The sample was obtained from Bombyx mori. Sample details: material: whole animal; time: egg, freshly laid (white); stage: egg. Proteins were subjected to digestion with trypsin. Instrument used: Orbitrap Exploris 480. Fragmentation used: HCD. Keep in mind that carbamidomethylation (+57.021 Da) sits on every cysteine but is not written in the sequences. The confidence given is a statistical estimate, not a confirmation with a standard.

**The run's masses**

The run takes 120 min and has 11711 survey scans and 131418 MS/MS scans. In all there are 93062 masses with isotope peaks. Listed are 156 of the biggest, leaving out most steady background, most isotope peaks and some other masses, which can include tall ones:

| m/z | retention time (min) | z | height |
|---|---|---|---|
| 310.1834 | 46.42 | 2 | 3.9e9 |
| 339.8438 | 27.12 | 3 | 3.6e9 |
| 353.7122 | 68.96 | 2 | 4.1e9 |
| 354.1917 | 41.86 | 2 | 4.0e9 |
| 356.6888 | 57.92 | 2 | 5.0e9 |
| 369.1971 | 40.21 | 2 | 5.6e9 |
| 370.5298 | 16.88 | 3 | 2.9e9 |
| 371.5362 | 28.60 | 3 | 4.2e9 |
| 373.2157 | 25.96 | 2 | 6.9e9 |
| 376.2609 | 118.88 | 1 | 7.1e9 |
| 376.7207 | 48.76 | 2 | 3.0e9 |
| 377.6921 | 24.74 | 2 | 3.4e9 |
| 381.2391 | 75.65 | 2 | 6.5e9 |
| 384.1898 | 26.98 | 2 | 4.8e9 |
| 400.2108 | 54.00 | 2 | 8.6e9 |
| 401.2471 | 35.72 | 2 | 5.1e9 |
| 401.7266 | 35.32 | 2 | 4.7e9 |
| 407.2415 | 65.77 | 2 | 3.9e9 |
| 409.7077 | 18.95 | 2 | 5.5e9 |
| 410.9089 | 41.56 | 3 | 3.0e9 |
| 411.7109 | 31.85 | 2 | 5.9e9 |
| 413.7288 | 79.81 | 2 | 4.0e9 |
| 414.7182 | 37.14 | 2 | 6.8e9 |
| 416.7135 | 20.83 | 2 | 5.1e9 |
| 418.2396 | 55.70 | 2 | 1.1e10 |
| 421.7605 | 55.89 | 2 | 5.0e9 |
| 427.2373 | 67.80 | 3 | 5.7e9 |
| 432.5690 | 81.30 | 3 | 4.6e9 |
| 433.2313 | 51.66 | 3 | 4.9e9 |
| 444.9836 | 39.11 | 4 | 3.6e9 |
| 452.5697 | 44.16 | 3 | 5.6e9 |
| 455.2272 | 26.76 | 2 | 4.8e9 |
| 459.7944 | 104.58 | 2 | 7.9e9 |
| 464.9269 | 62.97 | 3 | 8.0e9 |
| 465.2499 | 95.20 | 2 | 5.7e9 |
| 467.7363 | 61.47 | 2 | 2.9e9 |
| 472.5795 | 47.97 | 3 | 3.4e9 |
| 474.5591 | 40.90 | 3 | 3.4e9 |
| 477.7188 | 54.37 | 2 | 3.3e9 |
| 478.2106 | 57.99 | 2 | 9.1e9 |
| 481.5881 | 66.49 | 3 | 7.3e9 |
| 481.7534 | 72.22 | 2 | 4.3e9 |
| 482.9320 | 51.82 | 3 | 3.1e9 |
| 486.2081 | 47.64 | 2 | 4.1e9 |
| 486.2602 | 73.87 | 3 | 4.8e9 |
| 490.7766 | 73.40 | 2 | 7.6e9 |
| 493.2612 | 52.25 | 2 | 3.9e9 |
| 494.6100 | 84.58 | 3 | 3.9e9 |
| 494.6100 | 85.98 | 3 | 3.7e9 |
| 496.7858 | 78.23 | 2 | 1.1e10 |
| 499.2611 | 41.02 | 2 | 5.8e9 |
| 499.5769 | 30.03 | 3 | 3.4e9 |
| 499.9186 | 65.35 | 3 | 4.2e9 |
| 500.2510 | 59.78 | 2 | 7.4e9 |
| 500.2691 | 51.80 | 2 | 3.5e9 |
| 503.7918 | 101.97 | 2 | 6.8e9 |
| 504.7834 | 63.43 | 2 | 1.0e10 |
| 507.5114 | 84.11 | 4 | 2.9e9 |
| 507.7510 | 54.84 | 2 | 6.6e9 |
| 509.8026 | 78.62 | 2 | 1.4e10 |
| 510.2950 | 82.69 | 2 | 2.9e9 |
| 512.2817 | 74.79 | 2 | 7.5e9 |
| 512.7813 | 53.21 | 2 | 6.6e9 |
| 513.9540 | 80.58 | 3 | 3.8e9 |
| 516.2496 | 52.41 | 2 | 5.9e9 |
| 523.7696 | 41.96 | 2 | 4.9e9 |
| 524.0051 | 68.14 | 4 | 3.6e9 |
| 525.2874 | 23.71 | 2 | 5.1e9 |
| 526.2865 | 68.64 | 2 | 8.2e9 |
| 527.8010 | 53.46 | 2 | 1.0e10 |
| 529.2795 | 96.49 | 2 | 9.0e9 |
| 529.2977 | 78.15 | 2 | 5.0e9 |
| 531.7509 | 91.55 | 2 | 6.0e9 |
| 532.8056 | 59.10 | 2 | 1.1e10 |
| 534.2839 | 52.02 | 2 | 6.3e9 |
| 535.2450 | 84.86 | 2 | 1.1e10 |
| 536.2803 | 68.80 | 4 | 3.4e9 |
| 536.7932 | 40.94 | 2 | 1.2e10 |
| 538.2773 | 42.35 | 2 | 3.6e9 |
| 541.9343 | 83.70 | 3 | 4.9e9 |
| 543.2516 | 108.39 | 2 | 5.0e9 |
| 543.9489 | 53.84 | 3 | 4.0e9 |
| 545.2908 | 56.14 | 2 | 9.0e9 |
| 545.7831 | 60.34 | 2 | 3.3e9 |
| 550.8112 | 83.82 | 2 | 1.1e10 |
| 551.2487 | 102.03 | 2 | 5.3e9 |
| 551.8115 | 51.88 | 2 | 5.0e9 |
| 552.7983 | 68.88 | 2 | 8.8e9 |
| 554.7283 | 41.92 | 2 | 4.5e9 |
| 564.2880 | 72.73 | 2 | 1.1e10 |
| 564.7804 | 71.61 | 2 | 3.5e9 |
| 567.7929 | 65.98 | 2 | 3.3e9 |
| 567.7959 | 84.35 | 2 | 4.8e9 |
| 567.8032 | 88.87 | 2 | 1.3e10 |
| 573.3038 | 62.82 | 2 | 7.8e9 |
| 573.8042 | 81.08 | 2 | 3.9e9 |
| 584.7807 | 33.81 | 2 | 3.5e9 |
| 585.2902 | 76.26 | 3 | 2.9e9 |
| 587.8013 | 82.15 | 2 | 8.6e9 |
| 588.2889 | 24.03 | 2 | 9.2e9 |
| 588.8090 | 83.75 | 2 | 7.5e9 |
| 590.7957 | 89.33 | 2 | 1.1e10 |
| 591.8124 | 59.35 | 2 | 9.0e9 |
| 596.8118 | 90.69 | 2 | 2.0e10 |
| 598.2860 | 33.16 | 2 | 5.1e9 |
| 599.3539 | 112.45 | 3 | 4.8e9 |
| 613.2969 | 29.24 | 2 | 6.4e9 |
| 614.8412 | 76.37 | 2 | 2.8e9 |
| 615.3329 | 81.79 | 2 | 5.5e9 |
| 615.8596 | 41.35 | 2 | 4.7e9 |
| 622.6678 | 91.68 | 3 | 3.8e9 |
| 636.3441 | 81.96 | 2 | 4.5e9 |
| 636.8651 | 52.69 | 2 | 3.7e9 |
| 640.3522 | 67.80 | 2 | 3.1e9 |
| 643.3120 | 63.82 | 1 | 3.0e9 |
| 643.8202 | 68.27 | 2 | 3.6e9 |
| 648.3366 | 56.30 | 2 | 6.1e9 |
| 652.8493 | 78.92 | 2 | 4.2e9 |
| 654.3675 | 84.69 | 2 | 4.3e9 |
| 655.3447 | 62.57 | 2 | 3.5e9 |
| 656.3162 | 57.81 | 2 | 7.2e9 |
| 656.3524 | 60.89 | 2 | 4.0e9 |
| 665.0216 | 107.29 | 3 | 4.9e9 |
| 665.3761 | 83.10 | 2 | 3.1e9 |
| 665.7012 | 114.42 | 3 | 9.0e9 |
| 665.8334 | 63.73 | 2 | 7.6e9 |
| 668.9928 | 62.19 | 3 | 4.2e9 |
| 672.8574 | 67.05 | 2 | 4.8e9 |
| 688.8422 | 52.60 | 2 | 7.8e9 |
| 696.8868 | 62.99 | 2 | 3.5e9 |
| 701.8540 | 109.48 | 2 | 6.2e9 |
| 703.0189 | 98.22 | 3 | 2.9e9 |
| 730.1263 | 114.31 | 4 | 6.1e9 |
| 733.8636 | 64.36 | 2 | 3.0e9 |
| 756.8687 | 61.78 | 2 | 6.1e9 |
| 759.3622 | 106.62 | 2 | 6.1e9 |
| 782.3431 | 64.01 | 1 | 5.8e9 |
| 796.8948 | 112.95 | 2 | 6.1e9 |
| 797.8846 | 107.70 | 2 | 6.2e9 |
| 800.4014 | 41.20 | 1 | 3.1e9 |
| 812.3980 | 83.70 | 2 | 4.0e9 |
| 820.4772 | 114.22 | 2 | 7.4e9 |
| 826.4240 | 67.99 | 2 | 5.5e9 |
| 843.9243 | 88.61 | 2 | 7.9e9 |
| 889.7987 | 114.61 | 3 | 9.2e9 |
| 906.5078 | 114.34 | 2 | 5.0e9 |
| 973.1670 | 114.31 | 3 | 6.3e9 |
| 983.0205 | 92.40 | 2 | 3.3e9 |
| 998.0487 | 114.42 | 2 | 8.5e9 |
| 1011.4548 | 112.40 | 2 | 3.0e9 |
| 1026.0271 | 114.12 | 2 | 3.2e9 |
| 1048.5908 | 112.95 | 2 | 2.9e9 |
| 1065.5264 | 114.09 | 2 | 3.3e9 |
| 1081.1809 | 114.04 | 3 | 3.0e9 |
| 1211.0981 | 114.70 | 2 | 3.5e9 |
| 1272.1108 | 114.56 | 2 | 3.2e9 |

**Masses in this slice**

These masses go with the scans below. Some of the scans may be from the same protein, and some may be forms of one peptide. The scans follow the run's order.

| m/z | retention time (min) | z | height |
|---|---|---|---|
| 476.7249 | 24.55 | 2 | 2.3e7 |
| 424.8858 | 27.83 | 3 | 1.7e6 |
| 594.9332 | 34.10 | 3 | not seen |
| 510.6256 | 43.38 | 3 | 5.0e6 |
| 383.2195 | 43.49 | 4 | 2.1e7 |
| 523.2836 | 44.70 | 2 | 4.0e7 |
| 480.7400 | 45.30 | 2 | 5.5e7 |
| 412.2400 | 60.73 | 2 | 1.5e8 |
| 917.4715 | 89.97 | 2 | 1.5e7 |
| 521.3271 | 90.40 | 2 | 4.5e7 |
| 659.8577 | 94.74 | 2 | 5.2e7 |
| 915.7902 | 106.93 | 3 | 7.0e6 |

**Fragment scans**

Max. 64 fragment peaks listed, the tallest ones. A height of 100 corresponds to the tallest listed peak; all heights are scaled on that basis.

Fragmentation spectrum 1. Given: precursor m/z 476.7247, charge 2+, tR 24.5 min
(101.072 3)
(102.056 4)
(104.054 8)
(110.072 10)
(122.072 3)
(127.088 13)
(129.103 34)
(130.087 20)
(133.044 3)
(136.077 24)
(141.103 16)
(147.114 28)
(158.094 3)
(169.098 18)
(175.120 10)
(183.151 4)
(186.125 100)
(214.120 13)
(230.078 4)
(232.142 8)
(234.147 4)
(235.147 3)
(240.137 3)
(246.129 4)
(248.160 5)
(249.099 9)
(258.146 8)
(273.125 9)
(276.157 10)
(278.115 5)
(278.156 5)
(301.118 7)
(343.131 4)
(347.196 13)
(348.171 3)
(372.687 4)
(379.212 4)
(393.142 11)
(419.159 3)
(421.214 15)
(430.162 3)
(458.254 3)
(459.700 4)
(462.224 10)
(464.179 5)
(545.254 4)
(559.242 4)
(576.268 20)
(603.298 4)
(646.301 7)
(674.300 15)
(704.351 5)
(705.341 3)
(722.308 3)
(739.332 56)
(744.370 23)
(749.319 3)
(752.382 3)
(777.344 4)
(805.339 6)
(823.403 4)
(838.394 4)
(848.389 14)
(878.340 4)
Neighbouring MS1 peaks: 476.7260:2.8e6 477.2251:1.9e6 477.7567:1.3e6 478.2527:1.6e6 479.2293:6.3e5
Peak identities:
147.114	y_1
276.157	y_2
347.196	y_3
462.224	y_4
576.268	y_5
739.332	y_6
838.394	y_7
214.120	b_2
129.103	y_1-H2O
130.087	y_1-NH3
258.146	y_2-H2O
559.242	y_5-NH3
722.308	y_6-NH3
186.125	a_2
230.078	internal ND
278.115	internal YN
301.118	internal NDA
393.142	internal YND
430.162	internal NDAE
464.179	internal YNDA
102.056	immonium E
136.077	immonium Y
Leading candidate: NVYNDAEK (99%)
From: Elongation factor 1 delta (ef-1d, Q9BPS1)

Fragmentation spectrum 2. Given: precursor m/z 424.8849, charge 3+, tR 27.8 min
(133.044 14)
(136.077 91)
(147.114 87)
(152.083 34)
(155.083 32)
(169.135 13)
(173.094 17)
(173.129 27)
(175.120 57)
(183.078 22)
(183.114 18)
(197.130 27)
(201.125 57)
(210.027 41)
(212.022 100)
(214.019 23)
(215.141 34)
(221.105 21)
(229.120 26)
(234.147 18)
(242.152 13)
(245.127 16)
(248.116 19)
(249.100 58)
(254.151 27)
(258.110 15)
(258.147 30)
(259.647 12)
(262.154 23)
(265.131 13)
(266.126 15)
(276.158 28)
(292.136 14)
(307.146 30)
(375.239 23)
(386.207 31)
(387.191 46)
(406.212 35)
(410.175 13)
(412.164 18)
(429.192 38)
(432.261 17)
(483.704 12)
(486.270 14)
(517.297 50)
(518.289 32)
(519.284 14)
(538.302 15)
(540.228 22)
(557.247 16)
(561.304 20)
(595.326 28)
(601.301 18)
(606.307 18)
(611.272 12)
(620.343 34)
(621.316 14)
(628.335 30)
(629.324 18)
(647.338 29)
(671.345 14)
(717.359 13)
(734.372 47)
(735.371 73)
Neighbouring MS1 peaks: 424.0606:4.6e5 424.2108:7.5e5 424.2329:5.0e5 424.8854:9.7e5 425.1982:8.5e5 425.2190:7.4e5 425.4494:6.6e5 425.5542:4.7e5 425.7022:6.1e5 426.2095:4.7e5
Peak identities:
147.114	y_1
276.158	y_2
517.297	y_4
266.126	b_2
429.192	b_3
557.247	b_4
258.147	y_2-H2O
386.207	y_3-H2O
387.191	y_3-NH3
628.335	y_5-NH3
248.116	b_2-H2O
249.100	b_2-NH3
412.164	b_3-NH3
540.228	b_4-NH3
611.272	b_5-NH3
136.077	immonium Y
Leading candidate: QHYQAQIQEK (99%)
From: DUF1279 domain-containing protein (A0A8R1WN35)

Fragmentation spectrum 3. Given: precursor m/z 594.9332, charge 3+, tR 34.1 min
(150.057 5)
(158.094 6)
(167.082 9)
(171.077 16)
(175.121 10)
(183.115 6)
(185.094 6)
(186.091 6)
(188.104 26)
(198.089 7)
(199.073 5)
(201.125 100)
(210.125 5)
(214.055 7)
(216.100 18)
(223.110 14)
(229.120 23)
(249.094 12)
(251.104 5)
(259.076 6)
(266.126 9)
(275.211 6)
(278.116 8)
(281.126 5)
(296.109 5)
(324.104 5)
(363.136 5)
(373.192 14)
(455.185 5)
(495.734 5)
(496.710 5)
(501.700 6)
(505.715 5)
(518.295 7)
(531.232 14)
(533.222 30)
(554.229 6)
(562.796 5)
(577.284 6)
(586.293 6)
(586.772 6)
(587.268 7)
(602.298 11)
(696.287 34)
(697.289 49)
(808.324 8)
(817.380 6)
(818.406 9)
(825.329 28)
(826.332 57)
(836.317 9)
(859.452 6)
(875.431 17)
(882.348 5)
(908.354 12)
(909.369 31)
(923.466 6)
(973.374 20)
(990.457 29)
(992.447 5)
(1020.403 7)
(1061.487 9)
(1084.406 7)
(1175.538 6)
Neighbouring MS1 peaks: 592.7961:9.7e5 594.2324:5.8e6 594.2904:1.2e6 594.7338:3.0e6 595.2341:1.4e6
Peak identities:
275.211	y_2
518.295	y_5
818.406	y_9
875.431	y_10
990.457	y_11
495.734	y_11^2
1061.487	y_12
1175.538	y_13
229.120	b_2
908.354	b_8
201.125	a_2
Leading candidate: DLESYNAN[+0.9840]GGGGEGGEKK (90%)
From: Mobility group protein 1B (100101161, Q1HQ86)

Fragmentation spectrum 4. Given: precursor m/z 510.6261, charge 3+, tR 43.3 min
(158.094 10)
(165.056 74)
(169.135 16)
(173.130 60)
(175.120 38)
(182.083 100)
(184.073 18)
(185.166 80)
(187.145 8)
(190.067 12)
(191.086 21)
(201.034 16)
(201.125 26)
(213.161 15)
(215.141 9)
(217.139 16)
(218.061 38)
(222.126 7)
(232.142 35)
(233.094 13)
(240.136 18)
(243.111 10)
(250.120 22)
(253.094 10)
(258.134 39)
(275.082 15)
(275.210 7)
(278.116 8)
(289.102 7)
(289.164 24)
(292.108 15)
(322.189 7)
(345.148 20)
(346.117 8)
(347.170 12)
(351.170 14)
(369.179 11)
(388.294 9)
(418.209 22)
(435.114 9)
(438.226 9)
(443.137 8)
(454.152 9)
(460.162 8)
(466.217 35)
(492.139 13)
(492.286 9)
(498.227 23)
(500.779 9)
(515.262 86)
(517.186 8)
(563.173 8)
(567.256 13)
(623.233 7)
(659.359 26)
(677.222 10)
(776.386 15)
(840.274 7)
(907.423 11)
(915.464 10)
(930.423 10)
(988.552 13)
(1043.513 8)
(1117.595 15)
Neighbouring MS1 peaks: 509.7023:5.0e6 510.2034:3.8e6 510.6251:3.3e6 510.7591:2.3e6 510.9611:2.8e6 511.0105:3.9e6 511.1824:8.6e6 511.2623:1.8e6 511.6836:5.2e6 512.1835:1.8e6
Peak identities:
275.210	y_2
388.294	y_3
988.552	y_8
1117.595	y_9
659.359	y_11^2
213.161	b_2
185.166	a_2
Leading candidate: VISLENENKDLKK (90%)
From: Elongation factor 1 delta (ef-1d, Q9BPS1)

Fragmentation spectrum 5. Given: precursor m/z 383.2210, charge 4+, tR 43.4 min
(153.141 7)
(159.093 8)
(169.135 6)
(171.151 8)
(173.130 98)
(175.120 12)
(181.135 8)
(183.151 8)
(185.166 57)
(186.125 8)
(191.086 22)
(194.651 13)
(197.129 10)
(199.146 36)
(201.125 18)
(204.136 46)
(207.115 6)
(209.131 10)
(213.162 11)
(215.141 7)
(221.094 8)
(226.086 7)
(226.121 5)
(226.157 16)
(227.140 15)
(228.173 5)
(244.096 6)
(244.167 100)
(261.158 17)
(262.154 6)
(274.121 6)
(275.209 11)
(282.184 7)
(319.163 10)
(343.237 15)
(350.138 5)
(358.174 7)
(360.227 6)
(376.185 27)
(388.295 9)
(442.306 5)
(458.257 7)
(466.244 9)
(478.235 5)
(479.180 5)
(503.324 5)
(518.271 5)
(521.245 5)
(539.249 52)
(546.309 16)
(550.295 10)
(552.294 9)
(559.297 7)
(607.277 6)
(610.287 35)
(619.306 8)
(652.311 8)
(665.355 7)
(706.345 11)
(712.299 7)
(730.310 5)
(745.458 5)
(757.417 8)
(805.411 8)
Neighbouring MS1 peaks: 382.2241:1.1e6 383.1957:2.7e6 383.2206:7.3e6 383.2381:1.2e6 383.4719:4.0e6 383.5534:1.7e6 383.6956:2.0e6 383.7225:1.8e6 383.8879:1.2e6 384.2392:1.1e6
The same neutral mass as scan 4, at another charge and at about the same time. Recurring here: scan 4's b_2, y_2 and y_3.
Peak identities:
275.209	y_2
388.295	y_3
194.651	y_3^2
503.324	y_4
745.458	y_6
559.297	y_9^2
213.162	b_2
550.295	y_9-H2O^2
282.184	b_3-H2O
185.166	a_2
Leading candidate: VISLENENKDLKK (90%)
From: Elongation factor 1 delta (ef-1d, Q9BPS1)

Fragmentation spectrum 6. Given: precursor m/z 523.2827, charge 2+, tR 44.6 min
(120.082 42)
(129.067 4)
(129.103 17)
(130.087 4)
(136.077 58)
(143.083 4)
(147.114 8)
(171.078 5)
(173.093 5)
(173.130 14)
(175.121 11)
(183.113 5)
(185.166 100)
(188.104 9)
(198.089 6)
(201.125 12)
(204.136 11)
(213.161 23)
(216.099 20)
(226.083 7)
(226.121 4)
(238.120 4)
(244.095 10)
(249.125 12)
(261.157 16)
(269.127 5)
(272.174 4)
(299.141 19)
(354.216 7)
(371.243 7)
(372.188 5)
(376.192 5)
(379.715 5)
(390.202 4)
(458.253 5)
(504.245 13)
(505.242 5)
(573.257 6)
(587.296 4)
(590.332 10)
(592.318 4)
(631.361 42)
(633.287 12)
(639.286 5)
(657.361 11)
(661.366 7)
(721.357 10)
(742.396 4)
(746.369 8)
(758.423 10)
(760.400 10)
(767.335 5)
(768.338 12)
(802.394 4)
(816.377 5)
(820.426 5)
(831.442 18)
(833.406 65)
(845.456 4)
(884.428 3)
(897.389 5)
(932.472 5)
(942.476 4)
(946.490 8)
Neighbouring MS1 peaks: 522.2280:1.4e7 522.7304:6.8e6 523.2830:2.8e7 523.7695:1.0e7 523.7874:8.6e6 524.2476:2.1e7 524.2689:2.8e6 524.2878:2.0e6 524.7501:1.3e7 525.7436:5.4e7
Compared with scan 4, this peptide measures about 484.31 Da lighter. Recurring here: that scan's b_2. Moved by the same mass: scan 4's y_8 to 504.245 (y_4 here), y_9 to 633.287 (y_5 here).
Peak identities:
147.114	y_1
261.157	y_2
390.202	y_3
504.245	y_4
633.287	y_5
746.369	y_6
833.406	y_7
946.490	y_8
213.161	b_2
129.103	y_1-H2O
130.087	y_1-NH3
372.188	y_3-H2O
816.377	y_7-NH3
185.166	a_2
Leading candidate: VISLENENK (99%)
From: Elongation factor 1 delta (ef-1d, Q9BPS1)
Further peaks fit a co-eluting peptide: LSSPATLNSR, 2+, precursor 523.29. Ions: y_1 175.121, b_2 201.125, y_5 590.332, y_6 661.366, y_7 758.423, y_8 845.456

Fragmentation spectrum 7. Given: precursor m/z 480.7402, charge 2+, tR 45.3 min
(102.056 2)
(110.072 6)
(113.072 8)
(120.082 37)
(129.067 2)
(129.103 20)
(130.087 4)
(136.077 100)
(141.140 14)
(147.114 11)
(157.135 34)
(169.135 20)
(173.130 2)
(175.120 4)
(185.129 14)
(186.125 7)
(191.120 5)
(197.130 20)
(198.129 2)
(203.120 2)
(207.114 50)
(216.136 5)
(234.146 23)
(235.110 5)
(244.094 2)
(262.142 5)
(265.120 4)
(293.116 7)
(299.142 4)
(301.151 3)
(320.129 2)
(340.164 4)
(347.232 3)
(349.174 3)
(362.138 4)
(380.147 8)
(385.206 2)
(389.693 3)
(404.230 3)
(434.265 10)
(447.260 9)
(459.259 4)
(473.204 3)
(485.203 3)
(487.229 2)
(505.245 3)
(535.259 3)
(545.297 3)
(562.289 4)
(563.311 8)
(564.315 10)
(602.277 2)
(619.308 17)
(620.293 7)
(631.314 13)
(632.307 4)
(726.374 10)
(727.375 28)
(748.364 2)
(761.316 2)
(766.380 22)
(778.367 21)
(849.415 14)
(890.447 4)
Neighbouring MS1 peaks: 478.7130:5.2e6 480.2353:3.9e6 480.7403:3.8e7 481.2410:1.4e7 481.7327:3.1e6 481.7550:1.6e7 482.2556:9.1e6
Peak identities:
147.114	y_1
234.146	y_2
347.232	y_3
434.265	y_4
563.311	y_5
726.374	y_6
235.110	b_2
129.103	y_1-H2O
130.087	y_1-NH3
216.136	y_2-H2O
545.297	y_5-H2O
207.114	a_2
362.138	internal YES-H2O
380.147	internal YES
102.056	immonium E
136.077	immonium Y
Leading candidate: AYYESLSK (99%)
From: Elongation factor 1 delta (ef-1d, Q9BPS1)

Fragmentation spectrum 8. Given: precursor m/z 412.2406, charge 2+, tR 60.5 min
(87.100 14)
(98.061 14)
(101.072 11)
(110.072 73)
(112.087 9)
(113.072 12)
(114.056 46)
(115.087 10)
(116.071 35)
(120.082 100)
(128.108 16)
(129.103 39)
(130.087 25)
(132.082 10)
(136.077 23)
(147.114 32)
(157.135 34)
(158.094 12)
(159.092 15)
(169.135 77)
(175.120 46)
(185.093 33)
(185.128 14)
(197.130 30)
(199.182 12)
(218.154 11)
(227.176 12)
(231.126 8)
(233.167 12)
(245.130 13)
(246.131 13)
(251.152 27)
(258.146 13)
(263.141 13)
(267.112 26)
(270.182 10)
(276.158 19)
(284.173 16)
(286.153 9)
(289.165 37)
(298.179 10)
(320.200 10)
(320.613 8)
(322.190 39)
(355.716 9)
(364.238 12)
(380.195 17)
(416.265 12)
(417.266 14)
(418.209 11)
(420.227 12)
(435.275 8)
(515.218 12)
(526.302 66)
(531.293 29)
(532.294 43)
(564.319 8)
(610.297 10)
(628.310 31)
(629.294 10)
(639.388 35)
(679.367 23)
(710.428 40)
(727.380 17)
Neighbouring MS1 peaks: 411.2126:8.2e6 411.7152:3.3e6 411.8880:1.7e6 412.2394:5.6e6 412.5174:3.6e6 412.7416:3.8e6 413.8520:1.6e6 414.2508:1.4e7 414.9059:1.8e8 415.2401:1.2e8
Peak identities:
147.114	y_1
276.158	y_2
526.302	y_4
639.388	y_5
320.200	y_5^2
710.428	y_6
355.716	y_6^2
114.056	b_1
185.093	b_2
298.179	b_3
129.103	y_1-H2O
130.087	y_1-NH3
258.146	y_2-H2O
270.182	a_3
364.238	internal LLH
380.195	internal LHE
435.275	internal ALLH
110.072	immonium H
Leading candidate: [+42.0106]-AALLHEK (99%)
From: Elongation factor 1 delta (ef-1d, Q9BPS1)

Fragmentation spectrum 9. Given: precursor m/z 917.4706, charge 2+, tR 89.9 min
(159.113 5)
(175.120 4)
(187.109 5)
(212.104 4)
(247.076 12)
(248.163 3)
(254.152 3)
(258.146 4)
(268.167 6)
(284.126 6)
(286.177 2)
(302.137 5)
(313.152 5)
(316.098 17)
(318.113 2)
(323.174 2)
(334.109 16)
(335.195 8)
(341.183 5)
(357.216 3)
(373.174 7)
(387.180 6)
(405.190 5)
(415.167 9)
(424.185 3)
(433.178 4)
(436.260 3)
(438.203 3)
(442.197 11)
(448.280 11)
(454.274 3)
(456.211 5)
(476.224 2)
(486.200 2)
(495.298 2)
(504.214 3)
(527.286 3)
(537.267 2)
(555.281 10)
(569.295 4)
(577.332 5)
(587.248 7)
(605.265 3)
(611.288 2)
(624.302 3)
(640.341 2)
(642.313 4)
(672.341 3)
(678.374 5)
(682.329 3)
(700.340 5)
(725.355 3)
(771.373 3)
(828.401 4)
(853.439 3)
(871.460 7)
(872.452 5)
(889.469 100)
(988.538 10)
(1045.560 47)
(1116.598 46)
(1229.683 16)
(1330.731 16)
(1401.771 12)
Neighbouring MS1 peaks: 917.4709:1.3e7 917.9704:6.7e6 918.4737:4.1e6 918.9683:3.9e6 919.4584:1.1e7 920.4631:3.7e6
Peak identities:
248.163	y_2
335.195	y_3
448.280	y_4
678.374	y_6
889.469	y_8
988.538	y_9
1045.560	y_10
1116.598	y_11
1229.683	y_12
1330.731	y_13
1401.771	y_14
247.076	b_2
334.109	b_3
433.178	b_4
504.214	b_5
605.265	b_6
871.460	y_8-H2O
316.098	b_3-H2O
415.167	b_4-H2O
587.248	b_6-H2O
700.340	b_7-H2O
771.373	b_8-H2O
828.401	b_9-H2O
476.224	a_5
159.113	internal SV-CO
187.109	internal SV
212.104	internal PN
254.152	internal GVP
258.146	internal SVA
268.167	internal ATL-H2O
284.126	internal DSV-H2O
286.177	internal ATL
302.137	internal DSV
313.152	internal PNT
357.216	internal ATLA
373.174	internal DSVA
442.197	internal PNTE
555.281	internal PNTEL
642.313	internal PNTELS
Leading candidate: MDSVATLAGVPNTELSTK (99%)
From: Elongation factor 1 delta (ef-1d, Q9BPS1)

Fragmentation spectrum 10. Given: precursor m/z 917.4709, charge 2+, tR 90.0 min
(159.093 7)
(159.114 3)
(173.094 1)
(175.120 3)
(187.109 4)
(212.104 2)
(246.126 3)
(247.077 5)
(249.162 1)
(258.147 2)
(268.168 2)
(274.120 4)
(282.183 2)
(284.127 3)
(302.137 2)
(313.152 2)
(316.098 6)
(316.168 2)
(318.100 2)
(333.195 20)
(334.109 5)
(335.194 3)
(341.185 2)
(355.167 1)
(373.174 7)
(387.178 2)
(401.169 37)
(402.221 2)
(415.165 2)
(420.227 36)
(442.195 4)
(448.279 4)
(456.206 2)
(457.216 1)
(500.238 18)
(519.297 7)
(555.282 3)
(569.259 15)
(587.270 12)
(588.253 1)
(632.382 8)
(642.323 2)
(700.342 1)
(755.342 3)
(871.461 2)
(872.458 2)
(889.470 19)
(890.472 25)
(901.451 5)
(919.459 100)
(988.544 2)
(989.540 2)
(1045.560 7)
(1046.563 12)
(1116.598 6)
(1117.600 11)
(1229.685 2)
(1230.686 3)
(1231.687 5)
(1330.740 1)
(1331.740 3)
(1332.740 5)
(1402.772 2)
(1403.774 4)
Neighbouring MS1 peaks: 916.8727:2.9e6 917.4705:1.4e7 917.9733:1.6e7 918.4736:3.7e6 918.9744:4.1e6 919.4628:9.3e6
The same precursor as scan 9 and at about the same time. The peaks in common include that scan's y_3, y_4, y_8, y_9, y_10, y_11, y_12 and y_13.
Peak identities:
335.194	y_3
448.279	y_4
889.470	y_8
988.544	y_9
1045.560	y_10
1116.598	y_11
1229.685	y_12
1330.740	y_13
247.077	b_2
334.109	b_3
871.461	y_8-H2O
316.098	b_3-H2O
415.165	b_4-H2O
700.342	b_7-H2O
Leading candidate: MDSVATLAGVPNTELSTK (90%)
From: Elongation factor 1 delta (ef-1d, Q9BPS1)

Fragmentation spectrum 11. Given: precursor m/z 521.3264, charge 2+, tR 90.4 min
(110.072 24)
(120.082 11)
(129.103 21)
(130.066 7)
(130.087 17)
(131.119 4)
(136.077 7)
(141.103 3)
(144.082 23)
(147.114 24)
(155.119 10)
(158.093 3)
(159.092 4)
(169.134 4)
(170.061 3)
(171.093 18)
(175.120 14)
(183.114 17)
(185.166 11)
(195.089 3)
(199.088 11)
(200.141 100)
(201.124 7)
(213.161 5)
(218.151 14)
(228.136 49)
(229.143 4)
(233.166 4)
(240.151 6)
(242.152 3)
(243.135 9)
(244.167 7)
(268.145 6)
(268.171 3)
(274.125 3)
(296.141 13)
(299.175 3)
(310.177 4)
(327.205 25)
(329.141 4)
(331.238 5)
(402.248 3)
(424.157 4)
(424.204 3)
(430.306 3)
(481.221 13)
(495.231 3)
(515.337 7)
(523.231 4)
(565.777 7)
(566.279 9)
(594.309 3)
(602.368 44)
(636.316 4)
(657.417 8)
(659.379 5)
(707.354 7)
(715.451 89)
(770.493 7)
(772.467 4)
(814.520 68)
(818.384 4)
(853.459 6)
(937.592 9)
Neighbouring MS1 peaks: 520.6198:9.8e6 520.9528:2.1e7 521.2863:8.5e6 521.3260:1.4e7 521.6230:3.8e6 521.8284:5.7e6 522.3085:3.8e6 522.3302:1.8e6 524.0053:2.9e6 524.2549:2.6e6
Peak identities:
175.120	y_1
402.248	y_3
515.337	y_4
602.368	y_5
715.451	y_6
814.520	y_7
228.136	b_2
327.205	b_3
158.093	y_1-NH3
310.177	b_3-NH3
200.141	a_2
183.114	internal IS-H2O
185.166	internal LV-CO
201.124	internal IS
213.161	internal LV
242.152	internal LQ
Leading candidate: NLVISLQVR (99%)
From: Elongation factor 1 delta (ef-1d, Q9BPS1)

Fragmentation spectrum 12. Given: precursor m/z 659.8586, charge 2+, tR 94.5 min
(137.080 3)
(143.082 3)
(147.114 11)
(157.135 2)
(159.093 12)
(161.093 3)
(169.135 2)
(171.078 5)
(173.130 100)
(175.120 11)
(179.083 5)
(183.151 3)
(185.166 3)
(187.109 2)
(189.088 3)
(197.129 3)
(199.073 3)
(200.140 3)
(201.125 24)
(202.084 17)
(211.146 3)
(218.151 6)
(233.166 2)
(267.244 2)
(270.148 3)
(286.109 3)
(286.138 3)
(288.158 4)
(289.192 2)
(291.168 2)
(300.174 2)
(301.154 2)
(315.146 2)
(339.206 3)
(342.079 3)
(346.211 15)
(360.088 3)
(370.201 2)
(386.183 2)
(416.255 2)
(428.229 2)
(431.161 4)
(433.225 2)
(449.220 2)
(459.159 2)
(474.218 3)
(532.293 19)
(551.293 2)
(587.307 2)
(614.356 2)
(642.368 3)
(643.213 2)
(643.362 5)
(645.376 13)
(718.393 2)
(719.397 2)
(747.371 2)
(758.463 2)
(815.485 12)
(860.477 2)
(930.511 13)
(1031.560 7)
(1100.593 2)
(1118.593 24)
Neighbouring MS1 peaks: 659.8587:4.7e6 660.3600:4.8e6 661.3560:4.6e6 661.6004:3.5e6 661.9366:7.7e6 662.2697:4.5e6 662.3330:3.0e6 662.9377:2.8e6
Peak identities:
147.114	y_1
218.151	y_2
289.192	y_3
346.211	y_4
532.293	y_5
645.376	y_6
758.463	y_7
815.485	y_8
930.511	y_9
1031.560	y_10
1118.593	y_11
201.125	b_2
288.158	b_3
200.140	y_2-H2O
270.148	b_3-H2O
173.130	a_2
143.082	internal AA
161.093	internal ST-CO
171.078	internal ST-H2O
189.088	internal ST
300.174	internal LW
315.146	internal WGA
386.183	internal WGAA
159.093	immonium W
Leading candidate: SISTDGLLWGAAK (99%)
From: Elongation factor 1 delta (ef-1d, Q9BPS1)

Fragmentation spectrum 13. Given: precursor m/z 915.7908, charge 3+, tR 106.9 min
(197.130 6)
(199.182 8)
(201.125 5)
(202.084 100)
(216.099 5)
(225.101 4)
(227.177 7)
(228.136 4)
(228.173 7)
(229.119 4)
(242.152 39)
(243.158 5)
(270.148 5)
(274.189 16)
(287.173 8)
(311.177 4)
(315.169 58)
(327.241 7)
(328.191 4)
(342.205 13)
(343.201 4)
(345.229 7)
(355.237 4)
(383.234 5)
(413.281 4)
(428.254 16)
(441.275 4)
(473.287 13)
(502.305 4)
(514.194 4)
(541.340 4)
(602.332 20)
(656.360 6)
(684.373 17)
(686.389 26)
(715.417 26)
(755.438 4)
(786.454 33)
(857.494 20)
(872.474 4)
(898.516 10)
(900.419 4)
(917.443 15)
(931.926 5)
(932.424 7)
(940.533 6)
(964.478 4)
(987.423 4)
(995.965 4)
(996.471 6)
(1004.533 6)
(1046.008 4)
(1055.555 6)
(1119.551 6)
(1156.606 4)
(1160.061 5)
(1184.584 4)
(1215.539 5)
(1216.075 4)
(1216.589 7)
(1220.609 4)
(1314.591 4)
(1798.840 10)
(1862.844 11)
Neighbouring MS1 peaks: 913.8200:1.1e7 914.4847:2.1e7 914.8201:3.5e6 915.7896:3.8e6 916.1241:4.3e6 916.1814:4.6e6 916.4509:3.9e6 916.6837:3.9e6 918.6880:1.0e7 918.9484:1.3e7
Peak identities:
274.189	y_2
345.229	y_3
473.287	y_4
602.332	y_5
715.417	y_6
786.454	y_7
857.494	y_8
1004.533	y_9
1119.551	y_10
1220.609	y_11
1862.844	y_16
931.926	y_16^2
995.965	y_17^2
202.084	b_2
315.169	b_3
428.254	b_4
541.340	b_5
656.360	b_6
755.438	b_7
940.533	y_9-CH4SO
1055.555	y_10-CH4SO
1156.606	y_11-CH4SO
1798.840	y_16-CH4SO
287.173	a_3
199.182	internal II-CO
201.125	internal LD-CO
227.177	internal II
228.136	internal NI
228.173	internal VK
229.119	internal LD
328.191	internal LDV
342.205	internal ILD
343.201	internal DVK
441.275	internal ILDV
932.424	y_16^2 isotope
996.471	y_17^2 isotope
Leading candidate: SNIILDVKPWDDETDM[+15.9949]AALEQAVR (99%)
From: Elongation factor 1 delta (ef-1d, Q9BPS1)

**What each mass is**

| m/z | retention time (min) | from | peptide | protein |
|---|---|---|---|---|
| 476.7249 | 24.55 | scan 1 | NVYNDAEK | ef-1d |
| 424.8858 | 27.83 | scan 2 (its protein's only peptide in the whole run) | QHYQAQIQEK | DUF1279 domain-containing protein (A0A8R1WN35) (rests on one peptide) |
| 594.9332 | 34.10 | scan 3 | DLESYNAN[+0.9840]GGGGEGGEKK | Mobility group protein 1B (Q1HQ86) |
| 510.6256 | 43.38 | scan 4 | VISLENENKDLKK | ef-1d |
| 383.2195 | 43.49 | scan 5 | VISLENENKDLKK | ef-1d |
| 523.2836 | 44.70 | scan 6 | VISLENENK | ef-1d |
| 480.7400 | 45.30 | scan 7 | AYYESLSK | ef-1d |
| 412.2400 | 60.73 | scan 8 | [+42.0106]-AALLHEK | ef-1d |
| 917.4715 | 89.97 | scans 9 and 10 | MDSVATLAGVPNTELSTK | ef-1d |
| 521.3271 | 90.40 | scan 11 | NLVISLQVR | ef-1d |
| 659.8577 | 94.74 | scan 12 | SISTDGLLWGAAK | ef-1d |
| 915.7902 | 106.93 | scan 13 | SNIILDVKPWDDETDM[+15.9949]AALEQAVR | ef-1d |

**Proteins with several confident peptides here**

- Scans 1, 4, 5, 6, 7, 8, 9, 10, 11, 12 and 13: 9 peptides of Elongation factor 1 delta (ef-1d, Q9BPS1). These scans cover residues 2-8, 14-29, 59-89, 96-104 and 177-213 of its 262 residues.